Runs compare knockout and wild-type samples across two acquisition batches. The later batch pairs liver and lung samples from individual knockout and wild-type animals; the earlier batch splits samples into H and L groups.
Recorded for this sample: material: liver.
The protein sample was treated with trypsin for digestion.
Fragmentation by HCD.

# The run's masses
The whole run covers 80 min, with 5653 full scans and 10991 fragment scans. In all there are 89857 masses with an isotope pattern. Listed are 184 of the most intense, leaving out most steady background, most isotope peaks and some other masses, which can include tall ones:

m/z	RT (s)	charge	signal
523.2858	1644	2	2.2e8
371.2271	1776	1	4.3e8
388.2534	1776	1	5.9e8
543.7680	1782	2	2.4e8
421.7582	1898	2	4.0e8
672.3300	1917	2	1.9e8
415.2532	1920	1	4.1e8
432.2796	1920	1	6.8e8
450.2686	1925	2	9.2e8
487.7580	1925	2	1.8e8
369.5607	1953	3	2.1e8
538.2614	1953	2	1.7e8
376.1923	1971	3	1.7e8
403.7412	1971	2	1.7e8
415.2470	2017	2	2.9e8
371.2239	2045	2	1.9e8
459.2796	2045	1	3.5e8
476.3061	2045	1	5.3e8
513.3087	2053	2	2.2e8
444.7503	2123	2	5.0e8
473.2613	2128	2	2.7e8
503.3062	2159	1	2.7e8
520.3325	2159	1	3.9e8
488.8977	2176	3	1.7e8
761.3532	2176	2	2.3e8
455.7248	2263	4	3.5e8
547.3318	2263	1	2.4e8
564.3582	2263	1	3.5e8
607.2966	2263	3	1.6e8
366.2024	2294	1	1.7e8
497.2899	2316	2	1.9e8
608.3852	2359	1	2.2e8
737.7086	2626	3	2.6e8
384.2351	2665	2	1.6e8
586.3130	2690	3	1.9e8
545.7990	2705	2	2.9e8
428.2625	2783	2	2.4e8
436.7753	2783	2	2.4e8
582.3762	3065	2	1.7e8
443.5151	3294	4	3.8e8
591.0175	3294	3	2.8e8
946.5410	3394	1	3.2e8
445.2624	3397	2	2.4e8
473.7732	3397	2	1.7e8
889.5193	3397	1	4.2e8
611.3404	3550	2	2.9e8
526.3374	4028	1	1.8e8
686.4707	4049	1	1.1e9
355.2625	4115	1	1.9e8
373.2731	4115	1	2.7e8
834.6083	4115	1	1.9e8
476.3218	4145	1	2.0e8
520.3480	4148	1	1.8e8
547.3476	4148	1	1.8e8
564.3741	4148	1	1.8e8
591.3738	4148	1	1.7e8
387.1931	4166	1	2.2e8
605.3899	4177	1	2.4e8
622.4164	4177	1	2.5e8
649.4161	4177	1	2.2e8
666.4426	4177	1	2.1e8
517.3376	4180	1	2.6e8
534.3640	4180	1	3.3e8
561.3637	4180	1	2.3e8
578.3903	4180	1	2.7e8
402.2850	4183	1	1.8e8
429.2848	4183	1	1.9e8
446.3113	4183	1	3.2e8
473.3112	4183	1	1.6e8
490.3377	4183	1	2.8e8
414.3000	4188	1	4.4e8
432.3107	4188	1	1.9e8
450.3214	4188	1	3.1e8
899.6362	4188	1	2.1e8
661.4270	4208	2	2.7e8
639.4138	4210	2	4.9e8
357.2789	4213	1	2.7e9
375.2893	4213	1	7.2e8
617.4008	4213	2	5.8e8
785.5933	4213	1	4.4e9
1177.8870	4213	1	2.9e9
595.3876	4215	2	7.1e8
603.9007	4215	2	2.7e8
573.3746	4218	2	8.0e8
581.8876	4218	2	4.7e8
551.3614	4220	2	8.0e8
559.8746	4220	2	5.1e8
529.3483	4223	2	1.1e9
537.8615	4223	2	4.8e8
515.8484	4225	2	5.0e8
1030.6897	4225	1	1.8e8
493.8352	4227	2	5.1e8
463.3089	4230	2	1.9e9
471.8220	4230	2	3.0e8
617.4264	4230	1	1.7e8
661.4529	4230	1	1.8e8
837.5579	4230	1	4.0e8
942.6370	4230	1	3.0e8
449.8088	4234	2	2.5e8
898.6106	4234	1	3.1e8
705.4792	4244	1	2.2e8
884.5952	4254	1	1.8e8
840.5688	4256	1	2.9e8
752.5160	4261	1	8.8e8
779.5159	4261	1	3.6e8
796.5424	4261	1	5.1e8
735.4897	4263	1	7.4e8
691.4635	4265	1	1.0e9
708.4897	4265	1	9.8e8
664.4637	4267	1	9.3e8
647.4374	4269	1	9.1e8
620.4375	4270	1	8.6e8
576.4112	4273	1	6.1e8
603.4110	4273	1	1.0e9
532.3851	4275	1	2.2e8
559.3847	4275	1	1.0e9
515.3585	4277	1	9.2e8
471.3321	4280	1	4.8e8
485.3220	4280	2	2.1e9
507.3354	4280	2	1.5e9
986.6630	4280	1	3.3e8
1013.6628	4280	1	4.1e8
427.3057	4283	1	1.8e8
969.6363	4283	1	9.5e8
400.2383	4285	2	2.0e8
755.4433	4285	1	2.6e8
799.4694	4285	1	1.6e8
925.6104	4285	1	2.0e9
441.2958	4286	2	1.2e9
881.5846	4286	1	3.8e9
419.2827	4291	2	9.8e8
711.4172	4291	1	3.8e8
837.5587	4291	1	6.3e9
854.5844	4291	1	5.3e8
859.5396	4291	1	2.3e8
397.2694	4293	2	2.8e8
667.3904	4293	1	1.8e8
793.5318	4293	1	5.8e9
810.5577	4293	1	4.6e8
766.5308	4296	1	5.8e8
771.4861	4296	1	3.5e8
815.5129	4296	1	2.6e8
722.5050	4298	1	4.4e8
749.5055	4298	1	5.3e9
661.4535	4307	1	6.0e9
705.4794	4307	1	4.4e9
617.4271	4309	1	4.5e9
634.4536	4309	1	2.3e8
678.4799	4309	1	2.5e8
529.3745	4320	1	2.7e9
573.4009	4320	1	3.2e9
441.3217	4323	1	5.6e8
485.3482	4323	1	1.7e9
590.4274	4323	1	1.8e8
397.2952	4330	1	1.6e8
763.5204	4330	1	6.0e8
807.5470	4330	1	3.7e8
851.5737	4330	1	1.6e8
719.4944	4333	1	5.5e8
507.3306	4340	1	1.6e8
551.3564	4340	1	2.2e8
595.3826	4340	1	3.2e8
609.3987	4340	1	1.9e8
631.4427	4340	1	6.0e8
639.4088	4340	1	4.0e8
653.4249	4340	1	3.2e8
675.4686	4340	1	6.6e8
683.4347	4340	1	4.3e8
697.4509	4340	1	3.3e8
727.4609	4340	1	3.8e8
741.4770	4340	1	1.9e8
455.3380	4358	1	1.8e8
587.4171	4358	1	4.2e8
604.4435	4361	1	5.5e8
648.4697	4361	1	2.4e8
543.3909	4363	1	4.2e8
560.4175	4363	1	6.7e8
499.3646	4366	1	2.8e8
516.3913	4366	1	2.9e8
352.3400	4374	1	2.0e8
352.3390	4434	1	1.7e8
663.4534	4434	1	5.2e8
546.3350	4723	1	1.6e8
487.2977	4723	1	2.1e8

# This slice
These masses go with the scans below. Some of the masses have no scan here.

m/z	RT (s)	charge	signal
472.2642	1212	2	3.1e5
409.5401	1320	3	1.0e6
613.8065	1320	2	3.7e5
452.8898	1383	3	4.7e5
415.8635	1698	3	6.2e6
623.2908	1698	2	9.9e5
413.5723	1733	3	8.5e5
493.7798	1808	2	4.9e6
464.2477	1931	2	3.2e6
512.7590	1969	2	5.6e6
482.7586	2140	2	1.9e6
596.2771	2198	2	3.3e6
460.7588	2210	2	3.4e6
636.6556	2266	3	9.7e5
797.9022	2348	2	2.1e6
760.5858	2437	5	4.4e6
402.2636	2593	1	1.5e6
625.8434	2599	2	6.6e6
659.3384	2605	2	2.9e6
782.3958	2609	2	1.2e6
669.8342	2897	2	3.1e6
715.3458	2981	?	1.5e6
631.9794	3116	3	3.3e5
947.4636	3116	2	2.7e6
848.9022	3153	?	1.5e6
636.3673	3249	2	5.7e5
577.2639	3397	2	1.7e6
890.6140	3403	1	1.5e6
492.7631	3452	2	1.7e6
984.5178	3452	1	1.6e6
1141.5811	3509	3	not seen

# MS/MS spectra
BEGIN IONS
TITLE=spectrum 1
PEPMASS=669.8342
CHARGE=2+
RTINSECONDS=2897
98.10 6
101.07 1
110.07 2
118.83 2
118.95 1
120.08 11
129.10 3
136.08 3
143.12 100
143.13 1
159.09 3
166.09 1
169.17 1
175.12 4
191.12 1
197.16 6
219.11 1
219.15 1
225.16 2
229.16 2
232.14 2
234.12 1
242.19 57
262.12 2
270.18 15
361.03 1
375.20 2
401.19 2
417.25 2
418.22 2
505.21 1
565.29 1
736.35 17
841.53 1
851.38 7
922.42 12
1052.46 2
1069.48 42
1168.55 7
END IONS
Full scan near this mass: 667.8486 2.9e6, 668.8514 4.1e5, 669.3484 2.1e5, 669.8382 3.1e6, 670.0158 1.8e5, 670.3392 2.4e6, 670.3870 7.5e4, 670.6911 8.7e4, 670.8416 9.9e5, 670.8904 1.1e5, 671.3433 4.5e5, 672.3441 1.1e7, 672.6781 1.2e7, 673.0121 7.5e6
Assigned peaks:
- y1, 175.12
- y2, 232.14
- y3, 418.22
- y4, 565.29
- y6, 736.35
- y7, 851.38
- y8, 922.42
- y9, 1069.48
- y10, 1168.55
- b2, 270.18
- b3, 417.25
- y3-NH3, 401.19
- y9-NH3, 1052.46
- a1, 143.12
- a2, 242.19
- int(FA-CO), 191.12
- int(FA), 219.11
- int(NF-CO), 234.12
- int(NF), 262.12
- imm F, 120.08
- imm W, 159.09
Top candidate: (+57.02)-IVFADGNFWGR (prob. 85%)

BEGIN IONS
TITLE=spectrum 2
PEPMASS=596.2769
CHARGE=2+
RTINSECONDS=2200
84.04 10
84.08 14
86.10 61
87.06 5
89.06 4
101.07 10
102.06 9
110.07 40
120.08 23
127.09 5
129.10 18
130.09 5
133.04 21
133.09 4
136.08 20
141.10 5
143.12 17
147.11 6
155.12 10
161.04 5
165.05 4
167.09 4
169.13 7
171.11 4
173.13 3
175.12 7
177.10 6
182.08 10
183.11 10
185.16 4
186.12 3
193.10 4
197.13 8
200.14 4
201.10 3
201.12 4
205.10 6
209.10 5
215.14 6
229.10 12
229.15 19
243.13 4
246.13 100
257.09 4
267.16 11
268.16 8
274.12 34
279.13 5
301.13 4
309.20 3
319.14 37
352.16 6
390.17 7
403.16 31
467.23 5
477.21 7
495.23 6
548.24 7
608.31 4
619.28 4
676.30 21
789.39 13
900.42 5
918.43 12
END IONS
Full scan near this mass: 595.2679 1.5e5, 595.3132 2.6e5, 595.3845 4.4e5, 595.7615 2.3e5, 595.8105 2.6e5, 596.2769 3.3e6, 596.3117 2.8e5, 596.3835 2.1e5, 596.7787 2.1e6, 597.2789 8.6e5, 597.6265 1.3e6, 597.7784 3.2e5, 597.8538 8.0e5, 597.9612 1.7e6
Assigned peaks:
- y1, 182.08
- y2, 319.14
- y3, 390.17
- y4, 477.21
- y5, 548.24
- y6, 619.28
- y7, 676.30
- y8, 789.39
- y9, 918.43
- b2, 274.12
- b3, 403.16
- y2-H2O, 301.13
- y9-H2O, 900.42
- a1, 133.04
- a2, 246.13
- int(LG-CO), 143.12
- int(LG), 171.11
- int(AH), 209.10
- int(LE-CO), 215.14
- int(LE), 243.13
- imm E-H2O, 84.04
- imm L/I, 86.10
- imm E, 102.06
- imm H, 110.07
- imm Y, 136.08
Top candidate: C(+57.02)LELGAASAHY (prob. 99%)

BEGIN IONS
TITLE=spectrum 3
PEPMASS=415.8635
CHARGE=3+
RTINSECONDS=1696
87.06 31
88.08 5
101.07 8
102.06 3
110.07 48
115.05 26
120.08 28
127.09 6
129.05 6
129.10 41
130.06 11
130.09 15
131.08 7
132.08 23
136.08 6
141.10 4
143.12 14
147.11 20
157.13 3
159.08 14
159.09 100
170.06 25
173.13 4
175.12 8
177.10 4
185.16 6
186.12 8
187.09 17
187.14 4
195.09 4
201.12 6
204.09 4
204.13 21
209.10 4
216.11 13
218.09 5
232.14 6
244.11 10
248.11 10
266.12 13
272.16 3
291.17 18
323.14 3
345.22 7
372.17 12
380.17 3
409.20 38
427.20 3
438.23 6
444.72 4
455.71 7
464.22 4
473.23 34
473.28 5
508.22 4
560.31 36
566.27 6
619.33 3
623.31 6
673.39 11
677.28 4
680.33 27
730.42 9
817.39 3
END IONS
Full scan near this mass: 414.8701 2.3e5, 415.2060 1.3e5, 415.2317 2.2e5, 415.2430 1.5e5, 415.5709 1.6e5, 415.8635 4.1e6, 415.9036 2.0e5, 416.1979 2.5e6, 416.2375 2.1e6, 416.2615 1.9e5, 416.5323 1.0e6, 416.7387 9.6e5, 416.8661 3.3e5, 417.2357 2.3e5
Assigned peaks:
- y1, 147.11
- y2, 204.13
- y3, 291.17
- y4, 438.23
- y7, 623.31
- y8, 680.33
- y9, 817.39
- y9²⁺, 409.20
- y10²⁺, 444.72
- y11²⁺, 473.23
- y12²⁺, 566.27
- b2, 115.05
- y1-H2O, 129.10
- y1-NH3, 130.09
- y2-H2O, 186.12
- y11-H2O²⁺, 464.22
- a2, 87.06
- int(HG), 195.09
- int(AH), 209.10
- int(GW-CO), 216.11
- int(GW), 244.11
- int(GAH), 266.12
- int(GAHG), 323.14
- imm H, 110.07
- imm F, 120.08
- imm W, 159.09
Top candidate: GGWGAHGGGAFSGK (prob. 99%)

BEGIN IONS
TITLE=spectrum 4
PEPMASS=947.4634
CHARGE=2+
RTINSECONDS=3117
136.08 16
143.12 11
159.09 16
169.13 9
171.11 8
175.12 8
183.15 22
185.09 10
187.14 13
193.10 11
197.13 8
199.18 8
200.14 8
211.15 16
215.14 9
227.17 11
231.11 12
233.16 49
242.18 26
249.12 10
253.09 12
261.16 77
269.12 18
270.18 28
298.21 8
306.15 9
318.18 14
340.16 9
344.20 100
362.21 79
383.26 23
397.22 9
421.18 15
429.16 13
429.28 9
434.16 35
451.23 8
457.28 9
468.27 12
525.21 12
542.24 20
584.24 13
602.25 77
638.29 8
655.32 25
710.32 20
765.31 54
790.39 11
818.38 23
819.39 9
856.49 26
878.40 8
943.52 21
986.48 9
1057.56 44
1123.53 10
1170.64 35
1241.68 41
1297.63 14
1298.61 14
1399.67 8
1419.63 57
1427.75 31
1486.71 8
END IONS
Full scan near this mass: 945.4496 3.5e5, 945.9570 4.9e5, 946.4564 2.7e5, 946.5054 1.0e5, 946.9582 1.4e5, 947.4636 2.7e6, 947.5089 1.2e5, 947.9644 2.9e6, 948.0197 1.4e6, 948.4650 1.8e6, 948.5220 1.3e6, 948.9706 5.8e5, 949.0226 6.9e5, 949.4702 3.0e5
Assigned peaks:
- y3, 434.16
- y5, 602.25
- y6, 765.31
- y7, 878.40
- y12, 1419.63
- y12²⁺, 710.32
- b2, 261.16
- b3, 362.21
- y5-H2O, 584.24
- b3-H2O, 344.20
- b4-H2O, 457.28
- a2, 233.16
- int(TL-CO), 187.14
- int(TL-H2O), 197.13
- int(LI-CO), 199.18
- int(TL), 215.14
- int(LI), 227.17
- int(FT-H2O), 231.11
- int(FT), 249.12
- int(HD), 253.09
- int(PGN), 269.12
- int(PAH), 306.15
- int(PAHD), 421.18
- int(PGNC(+57.02)), 429.16
- int(PGNC(+57.02)L), 542.24
- int(PGNC(+57.02)LI), 655.32
- imm Y, 136.08
Top candidate: IFTLPGNC(+57.02)LIYPAHDY (prob. 90%)

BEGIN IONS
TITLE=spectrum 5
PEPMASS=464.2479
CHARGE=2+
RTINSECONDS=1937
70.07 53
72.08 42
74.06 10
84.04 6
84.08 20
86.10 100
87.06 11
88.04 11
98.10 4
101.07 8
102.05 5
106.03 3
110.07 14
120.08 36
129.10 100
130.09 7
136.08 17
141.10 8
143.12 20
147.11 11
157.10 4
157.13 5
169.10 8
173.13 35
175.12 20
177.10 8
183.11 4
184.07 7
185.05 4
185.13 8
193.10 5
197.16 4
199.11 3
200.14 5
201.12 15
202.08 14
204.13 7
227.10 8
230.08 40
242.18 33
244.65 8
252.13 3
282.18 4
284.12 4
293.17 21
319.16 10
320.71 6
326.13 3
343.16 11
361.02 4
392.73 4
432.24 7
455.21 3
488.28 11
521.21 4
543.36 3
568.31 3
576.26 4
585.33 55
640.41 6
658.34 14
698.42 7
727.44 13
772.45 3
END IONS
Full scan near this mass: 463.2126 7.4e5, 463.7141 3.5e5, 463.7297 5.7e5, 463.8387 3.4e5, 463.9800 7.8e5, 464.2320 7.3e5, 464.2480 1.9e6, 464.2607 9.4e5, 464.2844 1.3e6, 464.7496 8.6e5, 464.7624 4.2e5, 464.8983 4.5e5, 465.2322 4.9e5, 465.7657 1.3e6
Assigned peaks:
- y1, 175.12
- y4, 488.28
- y4²⁺, 244.65
- y5, 585.33
- y5²⁺, 293.17
- y6, 698.42
- b2, 230.08
- b3, 343.16
- y5-NH3, 568.31
- b3-NH3, 326.13
- a1, 87.06
- a2, 202.08
- int(LPA), 282.18
- imm P, 70.07
- imm E-H2O, 84.04
- imm L/I, 86.10
- imm D, 88.04
- imm E, 102.05
Top candidate: NDLPALER (prob. 90%)

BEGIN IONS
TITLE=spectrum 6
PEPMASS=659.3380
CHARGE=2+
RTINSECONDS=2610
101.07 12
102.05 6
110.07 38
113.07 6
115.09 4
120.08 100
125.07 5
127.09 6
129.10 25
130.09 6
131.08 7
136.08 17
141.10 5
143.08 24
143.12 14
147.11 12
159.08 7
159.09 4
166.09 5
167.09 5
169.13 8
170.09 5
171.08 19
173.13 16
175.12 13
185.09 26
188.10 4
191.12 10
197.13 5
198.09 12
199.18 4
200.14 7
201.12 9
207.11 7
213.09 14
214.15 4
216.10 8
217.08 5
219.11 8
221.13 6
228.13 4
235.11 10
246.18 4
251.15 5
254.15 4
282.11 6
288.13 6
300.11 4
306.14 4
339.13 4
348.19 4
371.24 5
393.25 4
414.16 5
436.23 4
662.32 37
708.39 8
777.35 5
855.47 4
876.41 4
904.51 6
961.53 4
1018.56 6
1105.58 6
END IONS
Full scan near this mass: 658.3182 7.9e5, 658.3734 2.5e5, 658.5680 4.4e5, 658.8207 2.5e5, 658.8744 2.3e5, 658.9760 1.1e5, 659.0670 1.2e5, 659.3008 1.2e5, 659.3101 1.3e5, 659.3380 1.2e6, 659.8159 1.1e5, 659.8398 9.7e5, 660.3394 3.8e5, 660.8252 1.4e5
Assigned peaks:
- y1, 147.11
- y2, 246.18
- y3, 393.25
- y6, 708.39
- y8, 904.51
- y9, 961.53
- y10, 1018.56
- y11, 1105.58
- b2, 213.09
- b3, 300.11
- b5, 414.16
- y1-H2O, 129.10
- y1-NH3, 130.09
- b3-H2O, 282.11
- b4-H2O, 339.13
- a2, 185.09
- int(GPV), 254.15
- imm F, 120.08
Top candidate: DPSGGPVSLDFVK (prob. 99%)

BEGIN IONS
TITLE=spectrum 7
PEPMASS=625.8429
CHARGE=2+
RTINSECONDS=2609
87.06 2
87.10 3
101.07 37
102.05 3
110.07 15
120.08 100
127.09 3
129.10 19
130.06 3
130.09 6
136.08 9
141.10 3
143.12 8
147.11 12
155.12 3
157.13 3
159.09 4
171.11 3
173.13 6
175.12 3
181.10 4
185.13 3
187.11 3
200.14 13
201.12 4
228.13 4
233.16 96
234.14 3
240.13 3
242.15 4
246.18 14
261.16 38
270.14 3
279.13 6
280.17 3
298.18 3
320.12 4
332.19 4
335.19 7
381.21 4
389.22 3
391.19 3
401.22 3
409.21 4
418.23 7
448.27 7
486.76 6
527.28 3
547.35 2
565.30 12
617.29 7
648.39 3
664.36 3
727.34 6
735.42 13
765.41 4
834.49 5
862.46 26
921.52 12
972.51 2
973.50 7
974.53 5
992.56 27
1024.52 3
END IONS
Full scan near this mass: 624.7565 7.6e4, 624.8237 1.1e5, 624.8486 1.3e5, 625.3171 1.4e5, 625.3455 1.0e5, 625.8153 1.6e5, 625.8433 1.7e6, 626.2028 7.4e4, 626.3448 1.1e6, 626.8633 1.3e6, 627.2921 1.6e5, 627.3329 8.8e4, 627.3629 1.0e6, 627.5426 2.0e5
Assigned peaks:
- y1, 147.11
- y2, 246.18
- y4, 418.23
- y5, 565.30
- y6, 664.36
- y7, 765.41
- y8, 862.46
- b2, 261.16
- b3, 389.22
- y1-H2O, 129.10
- y1-NH3, 130.09
- y9-H2O, 972.51
- y9-NH3, 973.50
- y9-H2O²⁺, 486.76
- a2, 233.16
- int(TV-CO), 173.13
- int(TV), 201.12
- int(IQ), 242.15
- int(PTV-H2O), 280.17
- int(PTV), 298.18
- int(FGD), 320.12
- int(PTVFGD), 617.29
- imm Q, 101.07
- imm F, 120.08
Top candidate: FIQPTVFGDVK (prob. 99%)

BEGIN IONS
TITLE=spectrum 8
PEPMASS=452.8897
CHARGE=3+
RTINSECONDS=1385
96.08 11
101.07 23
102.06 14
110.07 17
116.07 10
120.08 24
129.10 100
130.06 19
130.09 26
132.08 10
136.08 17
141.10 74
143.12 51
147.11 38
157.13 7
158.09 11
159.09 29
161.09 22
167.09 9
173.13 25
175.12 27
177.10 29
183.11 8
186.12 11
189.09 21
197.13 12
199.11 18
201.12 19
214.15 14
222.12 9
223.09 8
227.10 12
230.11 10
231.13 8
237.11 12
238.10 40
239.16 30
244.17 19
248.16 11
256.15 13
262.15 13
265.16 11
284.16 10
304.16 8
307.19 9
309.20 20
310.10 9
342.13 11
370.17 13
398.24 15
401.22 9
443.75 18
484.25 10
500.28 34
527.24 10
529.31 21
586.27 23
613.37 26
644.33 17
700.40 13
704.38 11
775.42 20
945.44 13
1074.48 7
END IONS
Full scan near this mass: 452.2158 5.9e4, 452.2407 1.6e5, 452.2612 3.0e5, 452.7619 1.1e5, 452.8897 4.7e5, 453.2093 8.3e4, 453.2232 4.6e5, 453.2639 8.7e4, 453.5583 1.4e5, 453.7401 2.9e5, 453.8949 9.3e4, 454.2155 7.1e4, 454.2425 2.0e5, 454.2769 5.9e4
Assigned peaks:
- y1, 147.11
- y2, 244.17
- y4, 529.31
- y4²⁺, 265.16
- y5, 644.33
- y7, 945.44
- y8, 1074.48
- y9²⁺, 586.27
- b1, 186.12
- b4, 527.24
- y1-H2O, 129.10
- y1-NH3, 130.09
- y4-H2O²⁺, 256.15
- imm E, 102.06
- imm W, 159.09
Top candidate: (+57.02)-KPEDWDERPK (prob. 85%)

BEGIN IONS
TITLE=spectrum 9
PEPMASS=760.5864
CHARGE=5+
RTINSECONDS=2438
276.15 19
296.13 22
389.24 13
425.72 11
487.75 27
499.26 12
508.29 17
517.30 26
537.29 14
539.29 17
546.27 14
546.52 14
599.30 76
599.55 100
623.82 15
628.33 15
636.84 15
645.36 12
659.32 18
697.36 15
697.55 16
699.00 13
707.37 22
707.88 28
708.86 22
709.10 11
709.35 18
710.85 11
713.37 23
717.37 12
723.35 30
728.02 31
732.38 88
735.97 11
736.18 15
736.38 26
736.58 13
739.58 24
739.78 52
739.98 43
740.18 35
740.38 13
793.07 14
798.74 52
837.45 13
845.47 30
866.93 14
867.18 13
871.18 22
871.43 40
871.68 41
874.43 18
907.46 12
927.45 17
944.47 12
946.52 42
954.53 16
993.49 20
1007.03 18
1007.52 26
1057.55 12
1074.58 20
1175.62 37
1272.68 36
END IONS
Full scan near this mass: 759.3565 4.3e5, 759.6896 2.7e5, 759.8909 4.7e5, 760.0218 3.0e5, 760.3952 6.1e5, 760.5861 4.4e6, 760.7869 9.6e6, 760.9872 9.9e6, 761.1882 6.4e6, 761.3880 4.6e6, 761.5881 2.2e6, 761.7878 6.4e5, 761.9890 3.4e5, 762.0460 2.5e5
Assigned peaks: -
Top candidate: no peptide assigned

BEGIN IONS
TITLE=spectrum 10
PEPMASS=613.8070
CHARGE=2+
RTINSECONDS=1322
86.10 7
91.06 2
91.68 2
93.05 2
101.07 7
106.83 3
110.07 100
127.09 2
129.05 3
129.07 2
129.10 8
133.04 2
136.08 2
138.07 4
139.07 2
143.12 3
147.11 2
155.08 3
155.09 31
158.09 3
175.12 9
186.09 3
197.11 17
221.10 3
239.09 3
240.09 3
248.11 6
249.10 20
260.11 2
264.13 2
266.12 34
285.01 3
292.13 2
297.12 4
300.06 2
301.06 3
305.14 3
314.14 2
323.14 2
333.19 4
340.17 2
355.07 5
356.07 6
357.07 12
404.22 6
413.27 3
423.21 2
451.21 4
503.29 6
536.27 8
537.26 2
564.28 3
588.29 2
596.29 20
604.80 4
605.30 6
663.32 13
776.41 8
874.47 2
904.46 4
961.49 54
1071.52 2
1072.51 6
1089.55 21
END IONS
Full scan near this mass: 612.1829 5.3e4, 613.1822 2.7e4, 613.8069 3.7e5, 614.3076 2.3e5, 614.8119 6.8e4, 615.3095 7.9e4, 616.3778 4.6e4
Assigned peaks:
- y1, 175.12
- y3, 333.19
- y4, 404.22
- y5, 503.29
- y6, 663.32
- y7, 776.41
- y8, 904.46
- y9, 961.49
- y10, 1089.55
- b2, 266.12
- b3, 323.14
- b4, 451.21
- b5, 564.28
- y1-NH3, 158.09
- y10-NH3, 1072.51
- y10-H2O²⁺, 536.27
- b2-H2O, 248.11
- b2-NH3, 249.10
- b3-H2O, 305.14
- a4, 423.21
- parent-H2O²⁺, 604.80
- int(QG), 186.09
- int(C(+57.02)V), 260.11
- int(QGQ), 314.14
- imm L/I, 86.10
- imm Q, 101.07
- imm H, 110.07
- imm C(cam), 133.04
- parent-H2O²⁺ M+1, 605.30
Top candidate: HQGQIC(+57.02)VAASR (prob. 99%)

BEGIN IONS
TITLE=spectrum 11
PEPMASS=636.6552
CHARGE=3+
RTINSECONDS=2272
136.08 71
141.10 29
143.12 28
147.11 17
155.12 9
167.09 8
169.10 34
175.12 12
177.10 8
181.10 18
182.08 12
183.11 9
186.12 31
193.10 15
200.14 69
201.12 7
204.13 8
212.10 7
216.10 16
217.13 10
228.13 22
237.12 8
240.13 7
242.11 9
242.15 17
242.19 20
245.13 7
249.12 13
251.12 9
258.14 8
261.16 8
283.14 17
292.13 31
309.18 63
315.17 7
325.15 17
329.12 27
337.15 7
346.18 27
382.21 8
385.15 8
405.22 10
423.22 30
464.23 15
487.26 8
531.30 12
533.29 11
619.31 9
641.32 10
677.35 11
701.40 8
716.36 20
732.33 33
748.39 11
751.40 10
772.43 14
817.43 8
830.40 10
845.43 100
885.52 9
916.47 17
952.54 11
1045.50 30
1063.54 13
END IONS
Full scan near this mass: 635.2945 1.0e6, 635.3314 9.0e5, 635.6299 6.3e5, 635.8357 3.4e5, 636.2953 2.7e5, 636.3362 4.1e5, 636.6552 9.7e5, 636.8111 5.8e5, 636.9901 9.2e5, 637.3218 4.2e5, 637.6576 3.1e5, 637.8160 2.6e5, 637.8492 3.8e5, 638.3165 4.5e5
Assigned peaks:
- y1, 147.11
- y4, 464.23
- y6, 677.35
- y7, 748.39
- y8²⁺, 423.22
- y9, 916.47
- b1, 186.12
- b6, 732.33
- b7, 845.43
- b9, 1063.54
- y2-H2O, 258.14
- b2-H2O²⁺, 141.10
- b9-H2O, 1045.50
- a7, 817.43
- int(APA), 240.13
- int(PAN), 283.14
- int(NVT), 315.17
- int(PANV), 382.21
Top candidate: (+57.02)-KLGESC(+57.02)IFAPANVTSEK (prob. 70%)

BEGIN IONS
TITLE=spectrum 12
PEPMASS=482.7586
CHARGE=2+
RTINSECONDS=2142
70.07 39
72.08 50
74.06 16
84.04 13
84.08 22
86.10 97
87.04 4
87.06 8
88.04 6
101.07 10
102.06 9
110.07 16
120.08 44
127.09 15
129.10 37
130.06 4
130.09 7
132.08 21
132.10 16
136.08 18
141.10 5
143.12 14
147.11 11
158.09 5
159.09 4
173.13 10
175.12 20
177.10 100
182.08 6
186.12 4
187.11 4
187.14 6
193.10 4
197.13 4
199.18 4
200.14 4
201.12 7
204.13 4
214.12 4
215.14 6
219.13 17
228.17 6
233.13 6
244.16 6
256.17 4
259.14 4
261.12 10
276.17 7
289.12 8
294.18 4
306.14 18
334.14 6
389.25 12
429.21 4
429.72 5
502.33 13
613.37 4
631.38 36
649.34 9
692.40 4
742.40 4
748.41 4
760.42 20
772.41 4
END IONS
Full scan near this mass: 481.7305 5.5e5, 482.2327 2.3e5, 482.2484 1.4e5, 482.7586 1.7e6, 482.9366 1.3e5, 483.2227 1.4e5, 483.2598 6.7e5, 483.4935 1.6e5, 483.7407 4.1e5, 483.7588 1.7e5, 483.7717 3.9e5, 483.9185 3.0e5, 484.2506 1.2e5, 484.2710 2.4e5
Assigned peaks:
- y1, 175.12
- y2, 276.17
- y3, 389.25
- y4, 502.33
- y5, 631.38
- y6, 760.42
- b2, 334.14
- y1-NH3, 158.09
- y2-NH3, 259.14
- y5-H2O, 613.37
- y6-H2O, 742.40
- a1, 177.10
- a2, 306.14
- int(LT-CO), 187.14
- int(LT-H2O), 197.13
- int(LT), 215.14
- imm T, 74.06
- imm E-H2O, 84.04
- imm L/I, 86.10
- imm E, 102.06
- imm F, 120.08
Top candidate: (+57.02)-FEEILTR (prob. 75%)

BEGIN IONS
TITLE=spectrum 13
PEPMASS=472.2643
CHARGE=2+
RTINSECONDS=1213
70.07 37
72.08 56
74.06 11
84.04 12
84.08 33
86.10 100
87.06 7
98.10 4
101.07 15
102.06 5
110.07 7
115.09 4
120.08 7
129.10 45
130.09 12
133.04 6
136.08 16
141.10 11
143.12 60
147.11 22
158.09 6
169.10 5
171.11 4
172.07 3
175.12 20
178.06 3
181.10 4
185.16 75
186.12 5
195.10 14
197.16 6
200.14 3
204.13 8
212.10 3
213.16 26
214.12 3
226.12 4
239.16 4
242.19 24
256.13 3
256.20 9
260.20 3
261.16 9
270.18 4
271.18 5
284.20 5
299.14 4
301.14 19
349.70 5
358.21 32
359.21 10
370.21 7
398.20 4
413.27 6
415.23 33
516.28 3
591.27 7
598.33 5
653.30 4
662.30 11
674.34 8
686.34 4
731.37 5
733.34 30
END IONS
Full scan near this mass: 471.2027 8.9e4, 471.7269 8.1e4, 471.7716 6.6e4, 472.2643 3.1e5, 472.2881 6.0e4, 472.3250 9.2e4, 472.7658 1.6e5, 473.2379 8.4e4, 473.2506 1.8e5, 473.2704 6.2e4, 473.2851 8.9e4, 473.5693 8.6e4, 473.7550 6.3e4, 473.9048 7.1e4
Assigned peaks:
- y3, 261.16
- y5, 415.23
- y6, 516.28
- y8, 674.34
- y9, 731.37
- b2, 213.16
- b3, 270.18
- y5-NH3, 398.20
- a2, 185.16
- a3, 242.19
- int(GK), 186.12
- int(VGG), 214.12
- int(TPG), 256.13
- imm P, 70.07
- imm V, 72.08
- imm T, 74.06
- imm K-NH3, 84.08
- imm L/I, 86.10
Top candidate: LVGGTTPGKGG (prob. 60%)

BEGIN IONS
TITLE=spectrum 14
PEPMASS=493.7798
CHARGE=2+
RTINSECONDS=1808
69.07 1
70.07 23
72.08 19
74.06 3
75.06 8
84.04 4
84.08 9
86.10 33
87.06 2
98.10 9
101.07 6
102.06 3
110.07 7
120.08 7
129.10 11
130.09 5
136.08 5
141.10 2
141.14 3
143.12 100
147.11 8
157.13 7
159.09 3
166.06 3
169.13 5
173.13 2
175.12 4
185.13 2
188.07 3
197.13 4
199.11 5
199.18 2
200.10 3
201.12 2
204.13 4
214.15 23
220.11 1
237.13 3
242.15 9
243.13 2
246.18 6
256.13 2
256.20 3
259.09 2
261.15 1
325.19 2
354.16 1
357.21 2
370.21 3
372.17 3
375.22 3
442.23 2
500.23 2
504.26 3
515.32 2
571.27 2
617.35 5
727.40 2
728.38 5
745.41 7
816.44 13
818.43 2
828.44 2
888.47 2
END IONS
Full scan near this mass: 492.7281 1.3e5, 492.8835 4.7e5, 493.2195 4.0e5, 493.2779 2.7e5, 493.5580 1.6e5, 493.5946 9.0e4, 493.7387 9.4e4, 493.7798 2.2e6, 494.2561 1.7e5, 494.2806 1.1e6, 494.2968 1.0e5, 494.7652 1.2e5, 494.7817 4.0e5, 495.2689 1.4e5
Assigned peaks:
- y1, 147.11
- y2, 246.18
- y3, 375.22
- y4, 504.26
- y5, 617.35
- y6, 745.41
- y7, 816.44
- b2, 242.15
- b3, 370.21
- y1-H2O, 129.10
- y1-NH3, 130.09
- y3-H2O, 357.21
- y6-H2O, 727.40
- y6-NH3, 728.38
- a1, 143.12
- a2, 214.15
- int(AQ), 200.10
- int(LE), 243.13
- int(EE), 259.09
- int(LEE-H2O), 354.16
- int(LEE), 372.17
- int(AQLE), 442.23
- int(QLEE), 500.23
- imm V, 72.08
- imm E-H2O, 84.04
- imm K-NH3, 84.08
- imm L/I, 86.10
- imm Q, 101.07
- imm E, 102.06
Top candidate: (+57.02)-IAQLEEVK (prob. 85%)

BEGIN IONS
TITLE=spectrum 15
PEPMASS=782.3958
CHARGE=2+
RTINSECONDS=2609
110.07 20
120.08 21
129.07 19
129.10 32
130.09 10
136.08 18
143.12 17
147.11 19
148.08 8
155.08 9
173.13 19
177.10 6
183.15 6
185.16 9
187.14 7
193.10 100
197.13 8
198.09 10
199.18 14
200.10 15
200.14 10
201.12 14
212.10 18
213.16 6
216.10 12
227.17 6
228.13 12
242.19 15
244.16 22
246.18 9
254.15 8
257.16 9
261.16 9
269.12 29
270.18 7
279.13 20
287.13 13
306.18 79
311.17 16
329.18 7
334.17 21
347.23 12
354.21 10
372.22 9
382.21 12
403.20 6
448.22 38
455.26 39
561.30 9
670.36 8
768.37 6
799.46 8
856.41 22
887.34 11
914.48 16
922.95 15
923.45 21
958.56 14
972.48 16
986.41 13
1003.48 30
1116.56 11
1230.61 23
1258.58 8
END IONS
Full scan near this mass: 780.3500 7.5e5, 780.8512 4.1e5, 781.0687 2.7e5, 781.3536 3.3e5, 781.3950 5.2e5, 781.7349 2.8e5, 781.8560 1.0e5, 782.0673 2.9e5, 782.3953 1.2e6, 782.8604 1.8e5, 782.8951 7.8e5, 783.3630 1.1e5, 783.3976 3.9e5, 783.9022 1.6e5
Assigned peaks:
- y1, 147.11
- y2, 244.16
- y4, 455.26
- y8, 856.41
- y9, 1003.48
- y10, 1116.56
- y11, 1230.61
- b2, 334.17
- b3, 448.22
- b4, 561.30
- y1-H2O, 129.10
- y1-NH3, 130.09
- a1, 193.10
- a2, 306.18
- int(SQ-H2O), 198.09
- int(LN-CO), 200.14
- int(PN), 212.10
- int(SQ), 216.10
- int(LN), 228.13
- int(IF), 261.16
- imm F, 120.08
- imm Y, 136.08
Top candidate: (+57.02)-YLNIFGESQPNPK (prob. 70%)

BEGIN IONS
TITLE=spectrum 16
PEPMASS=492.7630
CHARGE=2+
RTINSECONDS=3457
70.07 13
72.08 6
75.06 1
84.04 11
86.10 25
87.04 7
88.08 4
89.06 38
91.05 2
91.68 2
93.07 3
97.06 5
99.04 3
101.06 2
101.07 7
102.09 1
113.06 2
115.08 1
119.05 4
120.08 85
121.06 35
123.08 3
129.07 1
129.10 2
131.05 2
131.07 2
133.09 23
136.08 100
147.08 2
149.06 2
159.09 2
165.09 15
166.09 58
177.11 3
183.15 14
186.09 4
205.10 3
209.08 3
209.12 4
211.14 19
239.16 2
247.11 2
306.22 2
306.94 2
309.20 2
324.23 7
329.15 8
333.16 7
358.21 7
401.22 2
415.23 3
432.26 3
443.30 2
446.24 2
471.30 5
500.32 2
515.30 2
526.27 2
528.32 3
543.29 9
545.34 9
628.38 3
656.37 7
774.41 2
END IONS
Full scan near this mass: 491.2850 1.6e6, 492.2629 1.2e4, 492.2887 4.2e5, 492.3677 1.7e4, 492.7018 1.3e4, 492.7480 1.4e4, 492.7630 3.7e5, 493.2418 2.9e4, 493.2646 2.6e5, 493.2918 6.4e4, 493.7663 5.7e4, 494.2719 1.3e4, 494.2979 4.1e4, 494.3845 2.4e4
Assigned peaks:
- y1, 166.09
- y2, 329.15
- b2, 211.14
- b3, 324.23
- b4, 471.30
- b5, 528.32
- b6, 656.37
- b3-H2O, 306.22
- a2, 183.15
- a4, 443.30
- a5, 500.32
- a6, 628.38
- int(GQ), 186.09
- int(FG), 205.10
- int(FGQ), 333.16
- int(PIF), 358.21
- int(PIFG), 415.23
- int(IFGQ), 446.24
- int(PIFGQ), 543.29
- imm P, 70.07
- imm Q-NH3, 84.04
- imm L/I, 86.10
- imm Q, 101.07
- imm F, 120.08
- imm Y, 136.08
Top candidate: LPIFGQYF (prob. 98%)

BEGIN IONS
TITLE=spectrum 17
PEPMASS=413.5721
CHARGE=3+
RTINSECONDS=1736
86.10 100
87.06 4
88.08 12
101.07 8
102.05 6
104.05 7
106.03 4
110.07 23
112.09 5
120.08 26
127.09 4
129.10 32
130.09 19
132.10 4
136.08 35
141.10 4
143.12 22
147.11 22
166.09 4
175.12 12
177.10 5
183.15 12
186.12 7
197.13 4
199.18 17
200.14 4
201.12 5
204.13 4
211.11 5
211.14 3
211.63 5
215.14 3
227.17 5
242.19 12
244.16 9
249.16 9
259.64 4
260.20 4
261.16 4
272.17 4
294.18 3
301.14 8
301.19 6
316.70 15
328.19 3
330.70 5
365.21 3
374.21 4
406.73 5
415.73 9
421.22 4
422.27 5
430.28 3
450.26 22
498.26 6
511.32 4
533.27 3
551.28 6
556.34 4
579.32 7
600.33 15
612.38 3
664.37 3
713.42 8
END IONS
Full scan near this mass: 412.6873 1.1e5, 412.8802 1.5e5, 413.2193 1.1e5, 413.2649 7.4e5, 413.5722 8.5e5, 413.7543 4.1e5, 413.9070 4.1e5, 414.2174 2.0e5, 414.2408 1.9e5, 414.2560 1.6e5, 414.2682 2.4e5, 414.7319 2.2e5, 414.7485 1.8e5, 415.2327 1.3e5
Assigned peaks:
- y1, 147.11
- y2, 260.20
- y5, 579.32
- b3, 450.26
- b5²⁺, 330.70
- b6²⁺, 374.21
- y1-H2O, 129.10
- y1-NH3, 130.09
- y2-H2O, 242.19
- b6-H2O²⁺, 365.21
- b7-H2O²⁺, 415.73
- a3, 422.27
- imm L/I, 86.10
- imm M, 104.05
- imm H, 110.07
- imm R-NH3, 112.09
Top candidate: (+57.02)-RVHPISTMIK (prob. 40%); else RVH(+57.02)PISTMIK (prob. 25%)
The site of the modification is ambiguous.

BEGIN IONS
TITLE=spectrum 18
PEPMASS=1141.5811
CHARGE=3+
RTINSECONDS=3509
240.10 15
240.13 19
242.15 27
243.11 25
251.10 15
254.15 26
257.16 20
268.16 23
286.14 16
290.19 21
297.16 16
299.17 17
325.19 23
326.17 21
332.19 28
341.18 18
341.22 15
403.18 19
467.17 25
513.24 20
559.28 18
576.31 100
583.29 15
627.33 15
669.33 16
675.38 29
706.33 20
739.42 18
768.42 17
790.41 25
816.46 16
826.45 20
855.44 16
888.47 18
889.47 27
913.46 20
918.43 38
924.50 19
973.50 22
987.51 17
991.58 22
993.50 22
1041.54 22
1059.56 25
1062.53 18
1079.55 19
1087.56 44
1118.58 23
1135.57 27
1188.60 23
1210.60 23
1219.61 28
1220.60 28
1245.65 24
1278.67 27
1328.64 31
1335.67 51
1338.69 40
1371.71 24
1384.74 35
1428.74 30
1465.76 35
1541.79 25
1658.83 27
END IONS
Assigned peaks:
- y4, 332.19
- y5²⁺, 240.13
- y6, 576.31
- y7, 675.38
- y8, 790.41
- y9, 889.47
- y11, 1059.56
- y12, 1219.61
- y26²⁺, 1384.74
- b2, 251.10
- b4, 467.17
- y3-H2O, 257.16
- y6-NH3, 559.28
- int(STDV), 403.18
Top candidate: YSTDVSVDEVKALASLMTYKC(+57.02)AVVDVPFGGAK via the M+2 peak (prob. 90%)

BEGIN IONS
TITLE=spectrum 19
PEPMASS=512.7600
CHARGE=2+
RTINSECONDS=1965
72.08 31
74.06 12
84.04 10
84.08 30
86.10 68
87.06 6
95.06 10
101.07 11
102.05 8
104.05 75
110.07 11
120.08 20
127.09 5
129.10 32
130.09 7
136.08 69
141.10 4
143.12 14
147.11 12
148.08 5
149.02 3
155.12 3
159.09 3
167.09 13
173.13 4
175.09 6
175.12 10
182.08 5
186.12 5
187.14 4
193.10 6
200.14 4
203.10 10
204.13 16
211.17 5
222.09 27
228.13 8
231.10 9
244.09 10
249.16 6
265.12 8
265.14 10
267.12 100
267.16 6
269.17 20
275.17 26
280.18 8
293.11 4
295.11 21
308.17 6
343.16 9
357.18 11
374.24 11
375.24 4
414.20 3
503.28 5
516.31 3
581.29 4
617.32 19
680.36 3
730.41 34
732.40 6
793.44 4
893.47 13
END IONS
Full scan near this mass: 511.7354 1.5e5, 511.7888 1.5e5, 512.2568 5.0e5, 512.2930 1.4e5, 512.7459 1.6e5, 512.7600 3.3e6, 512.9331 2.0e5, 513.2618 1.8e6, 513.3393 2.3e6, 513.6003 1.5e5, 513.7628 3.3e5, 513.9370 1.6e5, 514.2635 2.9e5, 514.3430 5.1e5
Assigned peaks:
- y1, 147.11
- y2, 204.13
- y3, 275.17
- y4, 374.24
- y5, 503.28
- y6, 617.32
- y7, 730.41
- y8, 893.47
- b2, 295.11
- y1-H2O, 129.10
- y1-NH3, 130.09
- y2-H2O, 186.12
- a2, 267.12
- int(LN-CO), 200.14
- int(LN), 228.13
- int(NE), 244.09
- int(NEV), 343.16
- int(LNE), 357.18
- int(NEVA), 414.20
- imm V, 72.08
- imm E-H2O, 84.04
- imm K-NH3, 84.08
- imm L/I, 86.10
- imm N, 87.06
- imm E, 102.05
- imm M, 104.05
- imm Y, 136.08
Top candidate: MYLNEVAGK (prob. 99%)

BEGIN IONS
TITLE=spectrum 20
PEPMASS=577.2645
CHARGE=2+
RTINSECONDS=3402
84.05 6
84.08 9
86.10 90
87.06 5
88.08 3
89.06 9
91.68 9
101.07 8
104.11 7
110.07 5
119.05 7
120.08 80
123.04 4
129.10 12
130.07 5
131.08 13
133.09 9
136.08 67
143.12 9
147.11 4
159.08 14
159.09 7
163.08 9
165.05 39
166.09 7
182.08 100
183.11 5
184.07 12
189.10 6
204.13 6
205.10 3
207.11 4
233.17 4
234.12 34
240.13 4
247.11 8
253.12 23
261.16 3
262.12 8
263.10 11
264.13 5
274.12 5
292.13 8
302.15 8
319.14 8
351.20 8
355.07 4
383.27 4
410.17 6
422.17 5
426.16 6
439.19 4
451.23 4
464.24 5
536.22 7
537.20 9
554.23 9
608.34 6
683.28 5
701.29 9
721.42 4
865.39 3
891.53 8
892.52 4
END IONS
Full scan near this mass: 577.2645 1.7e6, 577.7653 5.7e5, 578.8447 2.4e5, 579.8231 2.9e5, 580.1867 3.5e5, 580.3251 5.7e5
Assigned peaks:
- y1, 182.08
- y2, 253.12
- b2, 292.13
- b3, 439.19
- b4, 554.23
- b5, 701.29
- b2-H2O, 274.12
- b3-NH3, 422.17
- b4-H2O, 536.22
- b4-NH3, 537.20
- b5-H2O, 683.28
- a1, 101.07
- a2, 264.13
- int(SA-CO), 131.08
- int(SA), 159.08
- int(FL-CO), 233.17
- int(FL), 261.16
- int(FD), 263.10
- int(FDF), 410.17
- int(YFD), 426.16
- imm Q-NH3, 84.05
- imm L/I, 86.10
- imm F, 120.08
- imm Y, 136.08
Top candidate: QYFDFLSAY (prob. 99%)

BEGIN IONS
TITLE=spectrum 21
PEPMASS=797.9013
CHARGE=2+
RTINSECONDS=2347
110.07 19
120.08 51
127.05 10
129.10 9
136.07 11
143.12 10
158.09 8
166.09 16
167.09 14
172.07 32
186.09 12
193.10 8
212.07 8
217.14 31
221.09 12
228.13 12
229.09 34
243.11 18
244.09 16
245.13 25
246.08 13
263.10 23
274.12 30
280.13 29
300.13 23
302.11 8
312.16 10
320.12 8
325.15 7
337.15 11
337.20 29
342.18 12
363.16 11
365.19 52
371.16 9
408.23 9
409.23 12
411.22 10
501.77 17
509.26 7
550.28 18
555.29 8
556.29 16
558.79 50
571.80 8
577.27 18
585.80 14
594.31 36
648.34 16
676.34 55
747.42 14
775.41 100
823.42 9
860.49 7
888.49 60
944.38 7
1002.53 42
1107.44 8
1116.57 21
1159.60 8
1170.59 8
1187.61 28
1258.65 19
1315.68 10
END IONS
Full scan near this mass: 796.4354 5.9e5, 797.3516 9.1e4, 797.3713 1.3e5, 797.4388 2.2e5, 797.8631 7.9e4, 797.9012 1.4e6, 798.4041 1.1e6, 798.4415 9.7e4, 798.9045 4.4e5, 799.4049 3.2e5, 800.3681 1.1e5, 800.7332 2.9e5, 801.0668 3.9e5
Assigned peaks:
- y1, 166.09
- y2, 280.13
- y3, 337.15
- b3, 228.13
- b4, 365.19
- b6, 577.27
- b7, 676.34
- b8, 775.41
- b9, 888.49
- b10, 1002.53
- b10²⁺, 501.77
- b11, 1116.57
- b11²⁺, 558.79
- b12, 1187.61
- b12²⁺, 594.31
- b13, 1258.65
- y2-NH3, 263.10
- y3-NH3, 320.12
- b11-NH3²⁺, 550.28
- b12-NH3, 1170.59
- b12-NH3²⁺, 585.80
- a2, 143.12
- a4, 337.20
- a7, 648.34
- a9, 860.49
- int(NA-CO), 158.09
- int(GN), 172.07
- int(NA), 186.09
- int(NN), 229.09
- int(AGN), 243.11
- int(NNA), 300.13
- int(PDV), 312.16
- int(INN), 342.18
- int(NNAA), 371.16
- int(PDVV), 411.22
- imm H, 110.07
- imm F, 120.08
Top candidate: VAGHPDVVINNAAGNF (prob. 99%)

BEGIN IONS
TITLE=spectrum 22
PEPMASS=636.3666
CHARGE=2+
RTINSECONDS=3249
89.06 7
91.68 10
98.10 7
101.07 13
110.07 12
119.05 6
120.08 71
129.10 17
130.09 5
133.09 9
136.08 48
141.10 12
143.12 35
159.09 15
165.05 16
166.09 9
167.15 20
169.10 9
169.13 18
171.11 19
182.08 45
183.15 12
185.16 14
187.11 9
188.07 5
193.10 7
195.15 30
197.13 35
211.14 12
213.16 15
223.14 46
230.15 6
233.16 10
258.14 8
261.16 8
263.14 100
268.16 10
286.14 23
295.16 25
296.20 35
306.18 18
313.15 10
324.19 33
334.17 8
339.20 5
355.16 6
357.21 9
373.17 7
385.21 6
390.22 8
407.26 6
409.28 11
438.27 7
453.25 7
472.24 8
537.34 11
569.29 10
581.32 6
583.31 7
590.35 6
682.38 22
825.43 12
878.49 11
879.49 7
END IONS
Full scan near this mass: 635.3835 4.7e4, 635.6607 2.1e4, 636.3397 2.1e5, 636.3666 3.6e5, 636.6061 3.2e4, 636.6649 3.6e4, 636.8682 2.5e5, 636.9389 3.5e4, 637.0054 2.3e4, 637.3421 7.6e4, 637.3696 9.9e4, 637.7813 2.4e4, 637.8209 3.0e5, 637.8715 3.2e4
Assigned peaks:
- y1, 182.08
- y2, 295.16
- y5, 590.35
- b2, 171.11
- b3, 286.14
- b4, 385.21
- b5, 472.24
- b6, 569.29
- b7, 682.38
- b9, 878.49
- a2, 143.12
- a3, 258.14
- a4, 357.21
- int(PVV), 296.20
- int(ADVS), 373.17
- int(PIPV), 407.26
- int(IPVV), 409.28
- imm Y, 136.08
Top candidate: VADVSPIPVVLY (prob. 99%)

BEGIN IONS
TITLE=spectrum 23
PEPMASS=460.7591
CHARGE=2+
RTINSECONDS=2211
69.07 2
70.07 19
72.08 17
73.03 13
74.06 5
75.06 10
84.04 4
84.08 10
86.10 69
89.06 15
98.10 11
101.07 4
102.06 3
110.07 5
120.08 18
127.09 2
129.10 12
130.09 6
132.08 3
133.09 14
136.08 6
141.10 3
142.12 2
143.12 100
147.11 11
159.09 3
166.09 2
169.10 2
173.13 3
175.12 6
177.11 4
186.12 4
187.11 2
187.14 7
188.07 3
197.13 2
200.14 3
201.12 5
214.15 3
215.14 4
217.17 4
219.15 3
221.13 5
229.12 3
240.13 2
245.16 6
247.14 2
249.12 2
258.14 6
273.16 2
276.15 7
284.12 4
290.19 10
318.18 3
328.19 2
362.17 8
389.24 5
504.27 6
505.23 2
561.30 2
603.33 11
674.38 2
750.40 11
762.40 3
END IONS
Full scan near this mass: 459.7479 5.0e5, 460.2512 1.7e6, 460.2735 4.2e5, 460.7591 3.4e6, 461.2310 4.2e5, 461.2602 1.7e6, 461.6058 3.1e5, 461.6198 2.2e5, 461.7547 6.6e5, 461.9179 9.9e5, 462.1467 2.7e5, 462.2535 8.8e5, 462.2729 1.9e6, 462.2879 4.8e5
Assigned peaks:
- y1, 147.11
- y2, 276.15
- y3, 389.24
- y4, 504.27
- y5, 603.33
- y6, 750.40
- b2, 318.18
- y1-H2O, 129.10
- y1-NH3, 130.09
- y2-H2O, 258.14
- a1, 143.12
- a2, 290.19
- int(DI-CO), 201.12
- int(FV-CO), 219.15
- int(DI), 229.12
- int(FV), 247.14
- int(VDI), 328.19
- int(FVD), 362.17
- imm V, 72.08
- imm E-H2O, 84.04
- imm K-NH3, 84.08
- imm L/I, 86.10
- imm E, 102.06
- imm F, 120.08
Top candidate: (+57.02)-IFVDIEK (prob. 90%)

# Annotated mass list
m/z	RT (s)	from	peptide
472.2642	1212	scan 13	LVGGTTPGKGG (uncertain)
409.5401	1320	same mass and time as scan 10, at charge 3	HQGQIC(+57.02)VAASR
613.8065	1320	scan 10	HQGQIC(+57.02)VAASR
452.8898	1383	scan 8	(+57.02)-KPEDWDERPK
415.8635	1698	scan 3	GGWGAHGGGAFSGK
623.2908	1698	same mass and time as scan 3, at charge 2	GGWGAHGGGAFSGK
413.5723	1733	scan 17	(+57.02)-RVHPISTMIK (only a guess)
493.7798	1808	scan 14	(+57.02)-IAQLEEVK
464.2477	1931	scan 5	NDLPALER
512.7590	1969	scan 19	MYLNEVAGK
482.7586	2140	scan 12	(+57.02)-FEEILTR (uncertain)
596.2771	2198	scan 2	C(+57.02)LELGAASAHY
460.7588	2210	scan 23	(+57.02)-IFVDIEK
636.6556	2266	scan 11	(+57.02)-KLGESC(+57.02)IFAPANVTSEK (uncertain)
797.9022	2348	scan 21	VAGHPDVVINNAAGNF
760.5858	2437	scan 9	unknown
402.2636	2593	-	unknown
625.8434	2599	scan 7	FIQPTVFGDVK
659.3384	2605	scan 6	DPSGGPVSLDFVK
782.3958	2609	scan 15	(+57.02)-YLNIFGESQPNPK (uncertain)
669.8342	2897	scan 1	(+57.02)-IVFADGNFWGR
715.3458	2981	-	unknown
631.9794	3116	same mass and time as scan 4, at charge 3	IFTLPGNC(+57.02)LIYPAHDY
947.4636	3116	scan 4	IFTLPGNC(+57.02)LIYPAHDY
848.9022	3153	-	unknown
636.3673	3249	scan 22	VADVSPIPVVLY
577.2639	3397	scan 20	QYFDFLSAY
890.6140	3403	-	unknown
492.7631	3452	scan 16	LPIFGQYF
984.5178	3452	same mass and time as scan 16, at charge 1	LPIFGQYF
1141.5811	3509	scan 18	YSTDVSVDEVKALASLMTYKC(+57.02)AVVDVPFGGAK via the M+2 peak